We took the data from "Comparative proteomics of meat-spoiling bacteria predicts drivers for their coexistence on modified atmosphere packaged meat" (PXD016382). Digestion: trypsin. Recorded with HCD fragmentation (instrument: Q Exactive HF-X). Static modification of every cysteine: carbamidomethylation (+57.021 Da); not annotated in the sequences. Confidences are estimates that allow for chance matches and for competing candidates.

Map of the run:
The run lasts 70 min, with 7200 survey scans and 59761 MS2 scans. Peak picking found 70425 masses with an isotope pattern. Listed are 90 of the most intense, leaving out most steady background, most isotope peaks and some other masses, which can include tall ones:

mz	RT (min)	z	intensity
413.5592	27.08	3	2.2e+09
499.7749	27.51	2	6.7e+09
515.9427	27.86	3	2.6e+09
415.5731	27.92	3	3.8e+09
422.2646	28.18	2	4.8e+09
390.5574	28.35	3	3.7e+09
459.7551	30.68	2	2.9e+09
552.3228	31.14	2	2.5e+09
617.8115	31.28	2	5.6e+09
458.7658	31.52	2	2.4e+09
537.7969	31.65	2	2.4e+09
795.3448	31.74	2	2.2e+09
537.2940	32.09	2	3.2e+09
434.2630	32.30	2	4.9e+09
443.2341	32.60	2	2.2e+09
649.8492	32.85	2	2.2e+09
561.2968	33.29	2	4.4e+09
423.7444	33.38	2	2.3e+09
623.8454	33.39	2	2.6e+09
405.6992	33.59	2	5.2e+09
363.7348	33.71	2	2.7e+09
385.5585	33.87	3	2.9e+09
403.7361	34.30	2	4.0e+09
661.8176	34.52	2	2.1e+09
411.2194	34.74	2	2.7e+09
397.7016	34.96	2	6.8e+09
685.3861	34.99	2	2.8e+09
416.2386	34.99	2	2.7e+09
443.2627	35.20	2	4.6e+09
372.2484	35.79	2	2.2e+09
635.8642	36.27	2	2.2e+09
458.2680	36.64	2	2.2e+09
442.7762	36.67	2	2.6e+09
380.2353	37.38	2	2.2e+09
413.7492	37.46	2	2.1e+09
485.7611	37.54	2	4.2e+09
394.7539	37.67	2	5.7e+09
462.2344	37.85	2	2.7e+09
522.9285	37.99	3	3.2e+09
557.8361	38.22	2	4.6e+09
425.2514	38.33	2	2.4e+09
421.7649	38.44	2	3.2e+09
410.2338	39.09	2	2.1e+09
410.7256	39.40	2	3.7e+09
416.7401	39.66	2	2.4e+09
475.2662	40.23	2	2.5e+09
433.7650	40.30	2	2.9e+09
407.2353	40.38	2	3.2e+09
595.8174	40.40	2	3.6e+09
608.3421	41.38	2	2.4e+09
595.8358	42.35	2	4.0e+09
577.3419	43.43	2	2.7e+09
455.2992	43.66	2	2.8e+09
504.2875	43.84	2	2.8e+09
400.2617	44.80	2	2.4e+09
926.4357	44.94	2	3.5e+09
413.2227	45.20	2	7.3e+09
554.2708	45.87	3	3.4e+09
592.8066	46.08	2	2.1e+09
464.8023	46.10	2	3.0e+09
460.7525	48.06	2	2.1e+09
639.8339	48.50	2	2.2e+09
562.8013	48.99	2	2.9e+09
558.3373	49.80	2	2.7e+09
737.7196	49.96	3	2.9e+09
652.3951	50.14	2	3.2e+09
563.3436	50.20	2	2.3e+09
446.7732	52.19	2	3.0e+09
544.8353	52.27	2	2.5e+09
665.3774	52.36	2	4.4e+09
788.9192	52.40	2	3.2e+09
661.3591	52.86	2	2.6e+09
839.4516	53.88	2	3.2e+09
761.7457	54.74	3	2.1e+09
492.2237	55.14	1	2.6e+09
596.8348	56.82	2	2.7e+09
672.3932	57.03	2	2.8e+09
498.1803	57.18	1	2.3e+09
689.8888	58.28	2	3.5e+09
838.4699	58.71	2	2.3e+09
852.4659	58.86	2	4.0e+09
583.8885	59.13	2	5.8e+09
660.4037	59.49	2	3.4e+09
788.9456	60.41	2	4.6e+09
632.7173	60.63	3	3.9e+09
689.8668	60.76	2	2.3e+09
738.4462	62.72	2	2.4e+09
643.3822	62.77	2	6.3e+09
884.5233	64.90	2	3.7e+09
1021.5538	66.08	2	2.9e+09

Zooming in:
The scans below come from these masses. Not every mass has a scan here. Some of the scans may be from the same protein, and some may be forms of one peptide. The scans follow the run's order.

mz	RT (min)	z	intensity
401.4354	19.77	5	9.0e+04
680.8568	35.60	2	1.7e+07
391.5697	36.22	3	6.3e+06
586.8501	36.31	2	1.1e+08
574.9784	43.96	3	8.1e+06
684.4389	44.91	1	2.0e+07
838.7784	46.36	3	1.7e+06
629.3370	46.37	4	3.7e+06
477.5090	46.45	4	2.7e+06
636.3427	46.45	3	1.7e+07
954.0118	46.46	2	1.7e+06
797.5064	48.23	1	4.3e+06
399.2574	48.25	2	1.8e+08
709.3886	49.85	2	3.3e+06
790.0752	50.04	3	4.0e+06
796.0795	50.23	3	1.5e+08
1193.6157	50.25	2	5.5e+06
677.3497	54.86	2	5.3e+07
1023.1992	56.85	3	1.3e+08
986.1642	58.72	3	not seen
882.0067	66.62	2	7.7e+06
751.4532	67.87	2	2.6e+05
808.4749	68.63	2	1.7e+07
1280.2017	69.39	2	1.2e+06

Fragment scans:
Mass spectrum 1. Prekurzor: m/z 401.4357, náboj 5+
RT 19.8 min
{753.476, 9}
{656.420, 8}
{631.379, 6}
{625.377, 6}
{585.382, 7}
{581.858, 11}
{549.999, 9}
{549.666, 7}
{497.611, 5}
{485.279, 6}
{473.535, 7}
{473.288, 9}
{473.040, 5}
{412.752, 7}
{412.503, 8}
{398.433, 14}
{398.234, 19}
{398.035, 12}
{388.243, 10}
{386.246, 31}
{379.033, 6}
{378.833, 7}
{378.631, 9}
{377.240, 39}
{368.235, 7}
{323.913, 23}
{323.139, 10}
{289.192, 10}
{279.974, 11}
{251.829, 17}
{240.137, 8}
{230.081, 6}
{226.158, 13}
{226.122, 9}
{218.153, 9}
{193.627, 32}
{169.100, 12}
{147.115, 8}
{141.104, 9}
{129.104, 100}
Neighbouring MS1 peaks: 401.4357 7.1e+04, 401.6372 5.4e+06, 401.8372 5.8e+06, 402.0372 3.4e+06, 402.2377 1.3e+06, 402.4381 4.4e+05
Identified fragments: 147.12 y1; 218.15 y2; 289.19 y3; 386.25 y4; 193.63 y4^2; 585.38 y6; 656.42 y7; 753.48 y8; 377.24 y8^2; 251.83 y8^3; 581.86 y12^2; 388.24 y12^3; 549.67 y17^3; 378.63 y19^5; 129.10 y1-H2O; 368.24 y4-H2O; 398.04 precursor-NH3^5; 240.14 internal PAA; 485.28 internal PATSK; 378.83 y19^5 isotope; 379.03 y19^5 2nd isotope; 398.23 precursor-NH3^5 isotope; 398.43 precursor-NH3^5 2nd isotope; 550.00 y17^3 isotope
Possible peptides:
- NNKPATSKPSPKPAAKPAAK - 0.90
From: Translation initiation factor IF-2 (infB, A0A1D2K5S3)

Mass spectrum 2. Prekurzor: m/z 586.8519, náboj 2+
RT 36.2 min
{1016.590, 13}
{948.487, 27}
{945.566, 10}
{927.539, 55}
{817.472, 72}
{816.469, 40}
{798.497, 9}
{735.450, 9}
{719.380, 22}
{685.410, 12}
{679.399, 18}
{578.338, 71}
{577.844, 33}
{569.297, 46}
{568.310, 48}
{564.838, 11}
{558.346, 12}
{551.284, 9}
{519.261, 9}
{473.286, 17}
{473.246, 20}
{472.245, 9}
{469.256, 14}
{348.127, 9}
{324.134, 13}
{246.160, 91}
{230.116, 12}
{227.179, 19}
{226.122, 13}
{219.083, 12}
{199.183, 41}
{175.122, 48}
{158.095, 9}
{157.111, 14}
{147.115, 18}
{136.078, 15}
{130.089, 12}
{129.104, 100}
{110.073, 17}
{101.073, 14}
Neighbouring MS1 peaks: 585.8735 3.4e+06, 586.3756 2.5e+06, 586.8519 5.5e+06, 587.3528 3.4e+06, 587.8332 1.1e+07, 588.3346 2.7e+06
Identified fragments: 175.12 y1; 246.16 y2; 1016.59 y10; 685.41 b7; 798.50 b8; 927.54 b9; 157.11 y1-H2O; 158.10 y1-NH3; 577.84 precursor-H2O^2; 578.34 precursor-NH3^2
Possible peptides:
- RTAIGSVIEAR - 0.99
From: Translation initiation factor IF-2 (infB, A0A1D2K5S3)

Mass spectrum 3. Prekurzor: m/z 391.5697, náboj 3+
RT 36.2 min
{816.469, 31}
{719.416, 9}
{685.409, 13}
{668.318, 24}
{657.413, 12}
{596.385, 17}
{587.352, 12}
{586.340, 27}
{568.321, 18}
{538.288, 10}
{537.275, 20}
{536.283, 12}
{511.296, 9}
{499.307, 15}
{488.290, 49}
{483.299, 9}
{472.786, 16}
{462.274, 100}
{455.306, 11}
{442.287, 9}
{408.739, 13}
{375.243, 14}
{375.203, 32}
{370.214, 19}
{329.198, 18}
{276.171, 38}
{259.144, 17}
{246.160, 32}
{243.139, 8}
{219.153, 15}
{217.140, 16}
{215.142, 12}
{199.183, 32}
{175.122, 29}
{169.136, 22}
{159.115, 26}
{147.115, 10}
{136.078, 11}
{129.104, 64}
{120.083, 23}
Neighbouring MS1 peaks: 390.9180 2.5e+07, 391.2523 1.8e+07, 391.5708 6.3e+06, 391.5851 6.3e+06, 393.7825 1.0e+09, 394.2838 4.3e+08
Same neutral mass as scan 2, at another charge and at about the same time. The peaks in common include scan 2's b7, y1 and y2.
Identified fragments: 175.12 y1; 246.16 y2; 375.20 y3; 488.29 y4; 329.20 b3; 442.29 b4; 499.31 b5; 586.34 b6; 685.41 b7; 657.41 a7
Possible peptides:
- RTAIGSVIEAR - 0.99
From: Translation initiation factor IF-2 (infB, A0A1D2K5S3)
Probable second peptide in the scan: LIKPSGISVTR, charge 3, m/z 390.92; its peaks: 276.17 y2; 375.24 y3; 462.27 y4; 596.39 b6; 719.42 y7; 816.47 y8

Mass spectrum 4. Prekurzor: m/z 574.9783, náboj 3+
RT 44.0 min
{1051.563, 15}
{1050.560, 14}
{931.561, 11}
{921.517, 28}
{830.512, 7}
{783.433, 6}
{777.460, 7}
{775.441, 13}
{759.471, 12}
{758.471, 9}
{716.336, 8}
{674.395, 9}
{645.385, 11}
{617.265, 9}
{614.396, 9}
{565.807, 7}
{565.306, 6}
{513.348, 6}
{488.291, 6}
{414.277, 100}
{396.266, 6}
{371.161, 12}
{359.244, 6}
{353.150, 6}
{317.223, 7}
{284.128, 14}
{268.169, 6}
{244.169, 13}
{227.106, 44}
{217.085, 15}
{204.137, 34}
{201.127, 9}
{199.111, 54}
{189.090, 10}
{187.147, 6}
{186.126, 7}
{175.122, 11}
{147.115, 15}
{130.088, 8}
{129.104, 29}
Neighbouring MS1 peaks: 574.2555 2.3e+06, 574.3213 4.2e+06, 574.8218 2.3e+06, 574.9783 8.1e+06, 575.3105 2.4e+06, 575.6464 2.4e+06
Identified fragments: 175.12 y1; 359.24 y3; 488.29 y4; 674.40 y6; 775.44 y7; 783.43 b7-H2O; 565.81 b10-H2O^2
Possible peptides:
- KITIDETM[+15.9949]TVSELAR - 0.90
From: Translation initiation factor IF-2 (infB, A0A1D2K5S3)

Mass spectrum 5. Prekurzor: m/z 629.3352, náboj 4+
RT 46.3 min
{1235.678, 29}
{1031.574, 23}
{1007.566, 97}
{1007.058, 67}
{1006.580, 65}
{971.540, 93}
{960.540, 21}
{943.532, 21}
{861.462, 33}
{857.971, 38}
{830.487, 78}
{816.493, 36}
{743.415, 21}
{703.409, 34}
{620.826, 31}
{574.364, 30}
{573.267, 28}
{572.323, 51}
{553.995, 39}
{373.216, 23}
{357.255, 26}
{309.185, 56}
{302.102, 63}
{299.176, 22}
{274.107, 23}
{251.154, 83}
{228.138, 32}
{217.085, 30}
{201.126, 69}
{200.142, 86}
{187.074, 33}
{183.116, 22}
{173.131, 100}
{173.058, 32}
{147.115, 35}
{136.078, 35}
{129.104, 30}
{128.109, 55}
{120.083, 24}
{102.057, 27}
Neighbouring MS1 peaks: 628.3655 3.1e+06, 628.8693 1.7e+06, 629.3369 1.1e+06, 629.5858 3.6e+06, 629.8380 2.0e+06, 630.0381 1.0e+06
Identified fragments: 147.12 y1; 574.36 y5; 703.41 y6; 816.49 y7; 1235.68 y11; 743.42 y13^2; 857.97 y15^2; 572.32 y15^3; 971.54 y18^2; 1007.06 y19^2; 201.13 b2; 129.10 y1-H2O; 183.12 b2-H2O; 173.13 a2; 228.14 internal GGI; 274.11 internal TDG; 299.18 internal AGGI; 302.10 internal DGE; 102.06 E immonium; 136.08 Y immonium; 1007.57 y19^2 isotope
Possible peptides:
- VTDGEAGGITQHIGAYQLELEGKK - 0.90
From: Translation initiation factor IF-2 (infB, A0A1D2K5S3)

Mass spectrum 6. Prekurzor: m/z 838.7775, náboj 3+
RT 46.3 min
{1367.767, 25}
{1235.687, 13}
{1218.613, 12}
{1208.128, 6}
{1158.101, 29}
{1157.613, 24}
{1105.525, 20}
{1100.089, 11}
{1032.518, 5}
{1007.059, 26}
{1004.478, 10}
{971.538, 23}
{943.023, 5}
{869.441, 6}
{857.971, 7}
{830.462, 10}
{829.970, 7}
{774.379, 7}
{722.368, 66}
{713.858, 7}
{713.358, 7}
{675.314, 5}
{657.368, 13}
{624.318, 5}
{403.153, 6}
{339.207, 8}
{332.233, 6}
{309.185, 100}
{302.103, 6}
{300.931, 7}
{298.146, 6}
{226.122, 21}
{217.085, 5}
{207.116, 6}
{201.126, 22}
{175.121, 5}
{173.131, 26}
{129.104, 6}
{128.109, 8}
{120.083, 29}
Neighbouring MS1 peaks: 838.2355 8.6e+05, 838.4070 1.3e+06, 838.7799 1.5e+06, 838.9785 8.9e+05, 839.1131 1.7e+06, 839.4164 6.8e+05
The same neutral mass as scan 5, at another charge and at about the same time. Shared peaks include scan 5's b2, y11, y15^2, y18^2 and y19^2.
Identified fragments: 332.23 y3; 1235.69 y11; 857.97 y15^2; 943.02 y17^2; 971.54 y18^2; 1007.06 y19^2; 1100.09 y21^2; 1157.61 y22^2; 1208.13 y23^2; 201.13 b2; 129.10 y1-H2O; 298.15 b3-H2O; 173.13 a2; 302.10 internal DGE; 403.15 internal TDGE
Possible peptides:
- VTDGEAGGITQHIGAYQLELEGKK - 0.90
From: Translation initiation factor IF-2 (infB, A0A1D2K5S3)
Probable second peptide in the scan: SFPQLTTEVQENER, charge 2, m/z 839.42; its peaks: 175.12 y1; 675.31 y5; 1004.48 y8; 1105.53 y9; 1218.61 y10

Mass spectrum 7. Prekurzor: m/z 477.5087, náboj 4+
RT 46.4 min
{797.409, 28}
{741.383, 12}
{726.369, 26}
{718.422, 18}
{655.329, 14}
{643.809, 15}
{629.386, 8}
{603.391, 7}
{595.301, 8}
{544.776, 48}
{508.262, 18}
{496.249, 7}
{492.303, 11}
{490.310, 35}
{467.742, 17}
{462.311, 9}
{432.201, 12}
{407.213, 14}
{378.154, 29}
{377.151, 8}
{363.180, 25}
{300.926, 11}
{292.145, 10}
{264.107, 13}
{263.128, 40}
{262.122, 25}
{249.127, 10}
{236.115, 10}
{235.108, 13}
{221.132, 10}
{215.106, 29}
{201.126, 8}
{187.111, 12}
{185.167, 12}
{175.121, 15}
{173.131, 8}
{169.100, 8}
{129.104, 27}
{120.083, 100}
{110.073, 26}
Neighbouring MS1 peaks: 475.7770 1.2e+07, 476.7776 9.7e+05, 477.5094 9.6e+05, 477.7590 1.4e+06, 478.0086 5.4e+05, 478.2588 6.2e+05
Identified fragments: 175.12 y1; 407.21 y3; 508.26 y4; 655.33 y5; 726.37 y6; 797.41 y7; 467.74 y8^2; 496.25 y9^2; 544.78 y10^2; 595.30 y11^2; 490.31 b4; 603.39 b5; 718.42 b6; 643.81 y12-H2O^2; 462.31 a4; 221.13 internal TF-CO; 249.13 internal TF; 292.15 internal PGH; 363.18 internal PGHA; 110.07 H immonium; 120.08 F immonium
Possible peptides:
- KITFLDTPGHAAFTTMR - 0.99
From: Translation initiation factor IF-2 (infB, A0A1D2K5S3)

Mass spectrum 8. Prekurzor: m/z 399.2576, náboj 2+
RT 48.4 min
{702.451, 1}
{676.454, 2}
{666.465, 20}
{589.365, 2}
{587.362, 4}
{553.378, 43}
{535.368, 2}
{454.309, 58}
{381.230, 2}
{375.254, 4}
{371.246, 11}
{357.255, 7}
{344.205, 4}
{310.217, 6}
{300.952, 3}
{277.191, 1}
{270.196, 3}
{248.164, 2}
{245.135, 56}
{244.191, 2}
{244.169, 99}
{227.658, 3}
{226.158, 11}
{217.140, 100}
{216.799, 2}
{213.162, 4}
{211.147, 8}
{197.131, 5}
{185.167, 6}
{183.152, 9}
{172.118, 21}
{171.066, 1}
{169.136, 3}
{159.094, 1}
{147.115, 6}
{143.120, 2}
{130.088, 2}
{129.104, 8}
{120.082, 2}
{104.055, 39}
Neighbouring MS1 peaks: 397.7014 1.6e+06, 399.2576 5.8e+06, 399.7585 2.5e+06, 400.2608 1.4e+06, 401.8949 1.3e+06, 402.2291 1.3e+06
Identified fragments: 147.12 y1; 244.17 y2; 357.26 y3; 454.31 y4; 227.66 y4^2; 553.38 y5; 277.19 y5^2; 666.47 y6; 245.14 b2; 344.21 b3; 129.10 y1-H2O; 130.09 y1-NH3; 226.16 y2-H2O; 217.14 a2; 169.14 internal VP-CO; 183.15 internal PL-CO; 185.17 internal LV-CO; 197.13 internal VP; 211.15 internal PL; 213.16 internal LV; 310.22 internal LVP; 104.06 M immonium
Possible peptides:
- MLVPLPK - 0.99
From: Translation initiation factor IF-2 (infB, A0A1D2K5S3)

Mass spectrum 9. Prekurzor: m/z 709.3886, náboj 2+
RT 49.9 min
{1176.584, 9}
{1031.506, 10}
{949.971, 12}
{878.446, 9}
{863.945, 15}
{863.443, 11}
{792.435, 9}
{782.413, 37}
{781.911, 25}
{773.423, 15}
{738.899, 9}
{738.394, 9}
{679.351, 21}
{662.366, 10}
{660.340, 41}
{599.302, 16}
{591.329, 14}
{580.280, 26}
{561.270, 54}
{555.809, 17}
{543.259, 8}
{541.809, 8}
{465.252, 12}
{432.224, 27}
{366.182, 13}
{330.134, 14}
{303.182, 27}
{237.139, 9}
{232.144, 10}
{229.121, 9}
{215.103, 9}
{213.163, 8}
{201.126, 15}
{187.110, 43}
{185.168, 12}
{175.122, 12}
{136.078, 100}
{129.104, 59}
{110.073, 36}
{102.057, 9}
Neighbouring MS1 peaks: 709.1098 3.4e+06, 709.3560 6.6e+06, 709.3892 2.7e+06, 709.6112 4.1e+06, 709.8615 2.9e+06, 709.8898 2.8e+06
Identified fragments: 599.30 y6; 1176.58 y11; 555.81 b10^2; 591.33 b11^2; 110.07 H immonium
Possible peptides:
- KITFLDTPGHAAF - 0.65
From: Translation initiation factor IF-2 (infB, A0A1D2K5S3), if the peptide is right

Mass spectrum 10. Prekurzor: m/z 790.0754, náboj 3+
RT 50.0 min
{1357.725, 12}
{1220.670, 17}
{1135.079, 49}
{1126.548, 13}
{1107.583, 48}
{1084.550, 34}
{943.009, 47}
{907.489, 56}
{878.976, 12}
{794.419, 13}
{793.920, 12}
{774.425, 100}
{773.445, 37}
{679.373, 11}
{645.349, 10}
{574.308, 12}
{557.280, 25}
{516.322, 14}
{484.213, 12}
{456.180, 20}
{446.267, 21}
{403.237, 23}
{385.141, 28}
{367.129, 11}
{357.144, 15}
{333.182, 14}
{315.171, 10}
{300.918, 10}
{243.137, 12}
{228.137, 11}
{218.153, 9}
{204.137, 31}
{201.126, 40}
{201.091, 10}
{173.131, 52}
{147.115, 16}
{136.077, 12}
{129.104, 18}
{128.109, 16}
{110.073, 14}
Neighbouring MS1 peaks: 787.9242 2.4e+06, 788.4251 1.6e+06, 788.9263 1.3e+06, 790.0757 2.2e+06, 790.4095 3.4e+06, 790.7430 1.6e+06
Against scan 6, this peptide measures about 146.11 Da lighter. Shared peaks include that scan's b2. Moved by the same mass, divided by the ion's charge: scan 6's y22^2 to 1084.55 (y21^2 here), y23^2 to 1135.08 (y22^2 here).
Identified fragments: 147.12 y1; 204.14 y2; 333.18 y3; 446.27 y4; 1107.58 y10; 1220.67 y11; 1357.73 y12; 679.37 y12^2; 793.92 y14^2; 878.98 y16^2; 907.49 y17^2; 943.01 y18^2; 1084.55 y21^2; 1135.08 y22^2; 201.13 b2; 484.21 b5; 129.10 y1-H2O; 315.17 y3-H2O; 173.13 a2; 201.09 internal EA; 228.14 internal GGI; 243.14 internal LE; 385.14 internal TD[-18.0106]GE; 110.07 H immonium; 136.08 Y immonium; 794.42 y14^2 isotope
Possible peptides:
- VTD[-18.0106]GEAGGITQHIGAYQLELEGK - 0.60
- VTDGE[-18.0106]AGGITQHIGAYQLELEGK - 0.25
The fragments leave the site open.
From: Translation initiation factor IF-2 (infB, A0A1D2K5S3)

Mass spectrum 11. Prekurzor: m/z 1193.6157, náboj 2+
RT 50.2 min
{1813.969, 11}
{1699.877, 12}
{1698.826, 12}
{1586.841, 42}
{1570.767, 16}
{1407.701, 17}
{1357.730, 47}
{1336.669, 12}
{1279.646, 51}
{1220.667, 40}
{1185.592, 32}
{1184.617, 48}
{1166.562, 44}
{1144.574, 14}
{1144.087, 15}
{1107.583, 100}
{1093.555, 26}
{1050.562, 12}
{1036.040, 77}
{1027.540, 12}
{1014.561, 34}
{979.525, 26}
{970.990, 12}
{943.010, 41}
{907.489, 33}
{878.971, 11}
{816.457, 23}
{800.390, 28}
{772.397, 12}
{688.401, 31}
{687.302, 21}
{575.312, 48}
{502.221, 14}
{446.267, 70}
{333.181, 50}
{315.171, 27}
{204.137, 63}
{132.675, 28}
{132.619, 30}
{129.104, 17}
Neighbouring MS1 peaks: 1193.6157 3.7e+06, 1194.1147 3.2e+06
Compared with scan 6, the neutral mass is about 128.09 Da lighter. Shifted by that mass, divided by the ion's charge: that scan's y3 to 204.14 (y2 here), y11 to 1107.58 (y10 here), y17^2 to 878.97 (y16^2 here), y18^2 to 907.49 (y17^2 here), y19^2 to 943.01 (y18^2 here).
Identified fragments: 204.14 y2; 333.18 y3; 446.27 y4; 575.31 y5; 688.40 y6; 816.46 y7; 979.53 y8; 1050.56 y9; 1107.58 y10; 1220.67 y11; 1357.73 y12; 1586.84 y14; 878.97 y16^2; 1813.97 y17; 907.49 y17^2; 943.01 y18^2; 1036.04 y20^2; 1093.56 y21^2; 1144.09 y22^2; 502.22 b5; 687.30 b8; 800.39 b9; 1166.56 b12; 1279.65 b13; 1336.67 b14; 1407.70 b15; 1570.77 b16; 1698.83 b17; 970.99 b19^2; 129.10 y1-H2O; 315.17 y3-H2O; 772.40 a9; 1184.62 precursor-H2O^2
Possible peptides:
- VTDGEAGGITQHIGAYQLELEGK - 0.99
From: Translation initiation factor IF-2 (infB, A0A1D2K5S3)

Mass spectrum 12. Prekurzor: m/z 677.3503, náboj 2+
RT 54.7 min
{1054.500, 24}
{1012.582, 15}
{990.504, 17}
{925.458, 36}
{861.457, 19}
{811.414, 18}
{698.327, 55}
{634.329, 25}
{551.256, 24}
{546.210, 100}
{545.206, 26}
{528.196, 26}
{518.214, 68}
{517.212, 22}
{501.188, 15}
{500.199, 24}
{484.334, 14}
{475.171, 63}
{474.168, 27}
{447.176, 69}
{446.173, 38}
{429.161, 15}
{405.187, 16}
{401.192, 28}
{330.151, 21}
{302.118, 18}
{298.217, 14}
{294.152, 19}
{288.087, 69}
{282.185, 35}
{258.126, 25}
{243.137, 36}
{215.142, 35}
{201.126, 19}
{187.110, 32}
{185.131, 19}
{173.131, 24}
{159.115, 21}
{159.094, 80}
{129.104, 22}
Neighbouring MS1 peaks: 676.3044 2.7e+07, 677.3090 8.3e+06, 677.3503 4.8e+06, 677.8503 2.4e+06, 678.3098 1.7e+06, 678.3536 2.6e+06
Identified fragments: 294.15 y2; 551.26 y4; 698.33 y5; 811.41 y6; 925.46 y7; 1054.50 y8; 187.11 b2; 129.10 y1-H2O; 405.19 y3-NH3; 634.33 y5-CH4SO; 861.46 y7-CH4SO; 990.50 y8-CH4SO; 282.19 b3-H2O; 159.12 a2
Possible peptides:
- VSLENLFEQM[+15.9949]K - 0.99
From: Translation initiation factor IF-2 (infB, A0A1D2K5S3)

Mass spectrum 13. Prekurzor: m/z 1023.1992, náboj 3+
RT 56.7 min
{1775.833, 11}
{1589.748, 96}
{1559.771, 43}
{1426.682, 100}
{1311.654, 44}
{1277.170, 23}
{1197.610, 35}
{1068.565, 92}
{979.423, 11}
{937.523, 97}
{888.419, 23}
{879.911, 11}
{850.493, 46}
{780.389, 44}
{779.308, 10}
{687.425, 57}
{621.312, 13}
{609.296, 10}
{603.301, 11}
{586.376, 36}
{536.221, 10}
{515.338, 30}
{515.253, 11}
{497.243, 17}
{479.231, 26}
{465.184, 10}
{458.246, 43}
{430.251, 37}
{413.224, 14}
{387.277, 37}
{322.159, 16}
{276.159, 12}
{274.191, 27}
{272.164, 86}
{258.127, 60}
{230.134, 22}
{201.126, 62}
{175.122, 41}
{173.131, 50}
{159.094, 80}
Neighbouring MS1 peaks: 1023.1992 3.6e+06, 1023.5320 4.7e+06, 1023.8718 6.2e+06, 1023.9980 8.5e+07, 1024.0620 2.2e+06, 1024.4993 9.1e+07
Identified fragments: 276.16 y2; 609.30 y5; 1559.77 y14; 780.39 y14^2; 1277.17 y24^2; 515.25 b6; 497.24 b6-H2O
Possible peptides:
- TAGPSTPVEITGLNAVPQAGDHFVVFADEK - 0.60
From: Translation initiation factor IF-2 (infB, A0A1D2K5S3), if the peptide is right
Probable second peptide in the scan: TVAWYDNEMSYTAQLVR, charge 2, m/z 1024.00; its peaks: 175.12 y1; 201.13 b2; 272.16 b3; 274.19 y2; 387.28 y3; 458.25 b4; 515.34 y4; 586.38 y5; 621.31 b5; 687.43 y6; 850.49 y7; 937.52 y8; 979.42 b8; 1068.57 y9; 1197.61 y10; 1311.65 y11; 1426.68 y12; 1589.75 y13; 1775.83 y14

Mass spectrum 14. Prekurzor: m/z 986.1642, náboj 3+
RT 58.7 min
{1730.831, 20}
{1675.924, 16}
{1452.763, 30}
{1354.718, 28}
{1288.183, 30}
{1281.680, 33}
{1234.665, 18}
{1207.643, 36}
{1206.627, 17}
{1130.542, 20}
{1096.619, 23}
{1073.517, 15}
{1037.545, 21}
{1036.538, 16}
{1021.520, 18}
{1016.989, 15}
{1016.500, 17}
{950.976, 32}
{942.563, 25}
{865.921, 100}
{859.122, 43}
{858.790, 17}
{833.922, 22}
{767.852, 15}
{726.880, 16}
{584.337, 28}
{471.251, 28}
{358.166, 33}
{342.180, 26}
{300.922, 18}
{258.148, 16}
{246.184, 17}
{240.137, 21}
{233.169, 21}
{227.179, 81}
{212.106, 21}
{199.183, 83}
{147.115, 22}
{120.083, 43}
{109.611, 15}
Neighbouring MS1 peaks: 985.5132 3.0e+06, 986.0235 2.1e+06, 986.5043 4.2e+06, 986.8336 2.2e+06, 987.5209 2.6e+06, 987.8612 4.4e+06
Identified fragments: 147.12 y1; 246.18 y2; 767.85 y13^2; 1730.83 y15; 865.92 y15^2; 950.98 y17^2; 1016.50 y18^2; 1073.52 y19^2; 1130.54 y20^2; 227.18 b2; 584.34 b5; 833.92 y15-CH4SO^2; 199.18 a2; 342.18 internal LNN; 358.17 internal IDE; 471.25 internal IIDE
Possible peptides:
- LIIDELNNMGIPVTNHMSM[+15.9949]LDDEVVK - 0.45
- LIIDELNNMGIPVTNHM[+15.9949]SMLDDEVVK - 0.45
The fragments leave the site open.
From: Translation initiation factor IF-2 (infB, A0A1D2K5S3)

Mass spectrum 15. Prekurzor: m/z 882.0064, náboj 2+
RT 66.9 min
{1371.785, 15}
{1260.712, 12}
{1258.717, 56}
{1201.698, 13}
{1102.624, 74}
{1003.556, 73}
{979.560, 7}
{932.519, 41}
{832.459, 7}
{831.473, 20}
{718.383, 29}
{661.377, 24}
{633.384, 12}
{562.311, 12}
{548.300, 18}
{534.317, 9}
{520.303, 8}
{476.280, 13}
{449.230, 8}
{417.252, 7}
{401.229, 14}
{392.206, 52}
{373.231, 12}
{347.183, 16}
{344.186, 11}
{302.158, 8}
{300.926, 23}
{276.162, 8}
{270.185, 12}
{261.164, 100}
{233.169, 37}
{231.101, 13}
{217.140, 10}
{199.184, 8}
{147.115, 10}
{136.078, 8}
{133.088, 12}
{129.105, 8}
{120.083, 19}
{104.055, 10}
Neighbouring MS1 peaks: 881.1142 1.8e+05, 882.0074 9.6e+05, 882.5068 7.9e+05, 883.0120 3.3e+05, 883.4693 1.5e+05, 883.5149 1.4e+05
Identified fragments: 147.12 y1; 276.16 y2; 476.28 y4; 718.38 y6; 831.47 y7; 932.52 y8; 1003.56 y9; 1102.62 y10; 1201.70 y11; 1258.72 y12; 1371.79 y13; 261.16 b2; 392.21 b3; 562.31 b5; 661.38 b6; 129.11 y1-H2O; 233.17 a2; 534.32 a5; 633.38 a6; 270.19 internal LGV; 302.16 internal MLG; 401.23 internal MLGV; 449.23 internal FMLG; 104.06 M immonium; 120.08 F immonium
Possible peptides:
- LFMLGVVATINQSLEK - 0.99
From: Translation initiation factor IF-2 (infB, A0A1D2K5S3)

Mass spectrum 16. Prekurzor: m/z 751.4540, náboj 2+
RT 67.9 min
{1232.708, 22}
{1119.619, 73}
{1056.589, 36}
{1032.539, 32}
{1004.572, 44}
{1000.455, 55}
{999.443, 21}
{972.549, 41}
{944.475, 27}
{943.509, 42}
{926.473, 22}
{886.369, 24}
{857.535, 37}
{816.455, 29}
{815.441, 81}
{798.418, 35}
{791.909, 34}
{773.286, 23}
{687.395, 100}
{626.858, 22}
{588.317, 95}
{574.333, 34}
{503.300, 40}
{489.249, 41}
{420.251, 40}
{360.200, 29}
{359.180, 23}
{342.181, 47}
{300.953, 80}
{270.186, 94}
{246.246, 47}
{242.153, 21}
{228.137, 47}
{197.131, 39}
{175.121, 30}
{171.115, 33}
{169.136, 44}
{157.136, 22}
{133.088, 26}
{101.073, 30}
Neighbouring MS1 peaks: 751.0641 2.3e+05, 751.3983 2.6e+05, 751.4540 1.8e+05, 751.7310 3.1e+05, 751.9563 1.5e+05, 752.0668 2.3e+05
Identified fragments: 175.12 y1; 503.30 y4; 574.33 y5; 857.54 y8; 972.55 y9; 1119.62 y10; 1232.71 y11; 171.12 b2; 270.19 b3; 420.25 y8-H2O^2; 101.07 Q immonium
Possible peptides:
- GIVIFDGLLASLQR - 0.99
From: Translation initiation factor IF-2 (infB, A0A1D2K5S3)

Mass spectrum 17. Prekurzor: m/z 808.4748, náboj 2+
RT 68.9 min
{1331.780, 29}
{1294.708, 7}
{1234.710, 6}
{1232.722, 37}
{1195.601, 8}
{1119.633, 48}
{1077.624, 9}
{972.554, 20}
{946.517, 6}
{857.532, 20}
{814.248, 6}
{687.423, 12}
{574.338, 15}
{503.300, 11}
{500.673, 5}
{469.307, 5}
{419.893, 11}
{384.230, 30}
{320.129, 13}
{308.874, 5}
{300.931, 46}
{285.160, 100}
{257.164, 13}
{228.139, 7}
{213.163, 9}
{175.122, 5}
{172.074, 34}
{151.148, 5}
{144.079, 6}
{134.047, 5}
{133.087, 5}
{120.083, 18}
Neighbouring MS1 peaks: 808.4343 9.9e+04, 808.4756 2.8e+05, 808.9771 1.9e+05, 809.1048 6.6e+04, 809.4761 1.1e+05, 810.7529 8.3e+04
Against scan 16, this peptide measures about 114.04 Da heavier. Shared peaks include scan 16's y1, y4, y5, y8, y9, y10 and y11. Shifted by that mass: that scan's b2 to 285.16 (b3 here), b3 to 384.23 (b4 here).
Identified fragments: 175.12 y1; 503.30 y4; 574.34 y5; 687.42 y6; 857.53 y8; 972.55 y9; 1119.63 y10; 1232.72 y11; 1331.78 y12; 172.07 b2; 285.16 b3; 384.23 b4; 144.08 a2; 257.16 a3; 213.16 internal IV; 320.13 internal FDG; 120.08 F immonium
Possible peptides:
- NGIVIFDGLLASLQR - 0.99
From: Translation initiation factor IF-2 (infB, A0A1D2K5S3)

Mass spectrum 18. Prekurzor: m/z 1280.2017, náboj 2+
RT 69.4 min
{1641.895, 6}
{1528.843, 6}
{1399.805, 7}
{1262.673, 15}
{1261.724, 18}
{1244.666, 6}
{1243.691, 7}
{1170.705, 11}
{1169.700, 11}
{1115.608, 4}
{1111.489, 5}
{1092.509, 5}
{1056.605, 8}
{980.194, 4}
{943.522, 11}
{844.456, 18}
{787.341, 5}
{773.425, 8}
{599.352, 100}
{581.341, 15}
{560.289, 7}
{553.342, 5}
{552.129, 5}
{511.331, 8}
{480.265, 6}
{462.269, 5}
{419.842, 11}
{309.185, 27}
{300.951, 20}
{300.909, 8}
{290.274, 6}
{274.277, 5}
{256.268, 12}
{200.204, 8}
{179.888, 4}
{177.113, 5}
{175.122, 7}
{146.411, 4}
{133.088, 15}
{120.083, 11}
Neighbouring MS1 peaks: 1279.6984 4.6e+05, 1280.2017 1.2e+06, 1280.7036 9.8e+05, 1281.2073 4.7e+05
Identified fragments: 175.12 y1; 773.43 y6; 844.46 y7; 943.52 y8; 1056.61 y9; 1169.70 y10; 1399.81 y12; 1528.84 y13; 1641.90 y14; 560.29 b5; 787.34 b7-NH3; 120.08 F immonium; 1170.71 y10 isotope
Possible peptides:
- FGQNLDELLEMVLLVAEVQELR isolated at M+1 - 0.90
From: Translation initiation factor IF-2 (infB, A0A1D2K5S3)

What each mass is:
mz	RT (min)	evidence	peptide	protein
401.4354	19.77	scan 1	NNKPATSKPSPKPAAKPAAK	infB
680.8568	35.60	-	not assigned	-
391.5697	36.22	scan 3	RTAIGSVIEAR	infB
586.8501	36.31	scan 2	RTAIGSVIEAR	infB
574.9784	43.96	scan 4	KITIDETM[+15.9949]TVSELAR	infB
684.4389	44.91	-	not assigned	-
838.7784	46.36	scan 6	VTDGEAGGITQHIGAYQLELEGKK	infB
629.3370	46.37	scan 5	VTDGEAGGITQHIGAYQLELEGKK	infB
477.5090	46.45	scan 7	KITFLDTPGHAAFTTMR	infB
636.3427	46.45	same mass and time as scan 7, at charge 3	KITFLDTPGHAAFTTMR	infB
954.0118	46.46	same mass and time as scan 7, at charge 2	KITFLDTPGHAAFTTMR	infB
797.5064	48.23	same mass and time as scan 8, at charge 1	MLVPLPK	infB
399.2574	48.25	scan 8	MLVPLPK	infB
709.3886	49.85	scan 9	KITFLDTPGHAAF (uncertain)	infB, if the peptide is right
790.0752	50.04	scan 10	VTD[-18.0106]GEAGGITQHIGAYQLELEGK (site uncertain)	infB
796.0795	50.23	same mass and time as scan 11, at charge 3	VTDGEAGGITQHIGAYQLELEGK	infB
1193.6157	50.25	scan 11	VTDGEAGGITQHIGAYQLELEGK	infB
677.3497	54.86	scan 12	VSLENLFEQM[+15.9949]K	infB
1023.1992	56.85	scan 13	TAGPSTPVEITGLNAVPQAGDHFVVFADEK (uncertain)	infB, if the peptide is right
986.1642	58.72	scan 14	LIIDELNNMGIPVTNHMSM[+15.9949]LDDEVVK (site uncertain)	infB
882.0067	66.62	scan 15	LFMLGVVATINQSLEK	infB
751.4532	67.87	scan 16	GIVIFDGLLASLQR	infB
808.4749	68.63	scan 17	NGIVIFDGLLASLQR	infB
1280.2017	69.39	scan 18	FGQNLDELLEMVLLVAEVQELR isolated at M+1	infB

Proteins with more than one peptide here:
- Scans 1, 2, 3, 4, 5, 6, 7, 8, 10, 11, 12, 14, 15, 16, 17 and 18: 13 peptides of Translation initiation factor IF-2 (infB, A0A1D2K5S3). These scans cover residues 19-44, 77-96, 186-207, 220-235, 302-341, 423-444, 449-459, 558-568 and 719-733 of its 777 residues. Scans 9 and 13 may belong here too.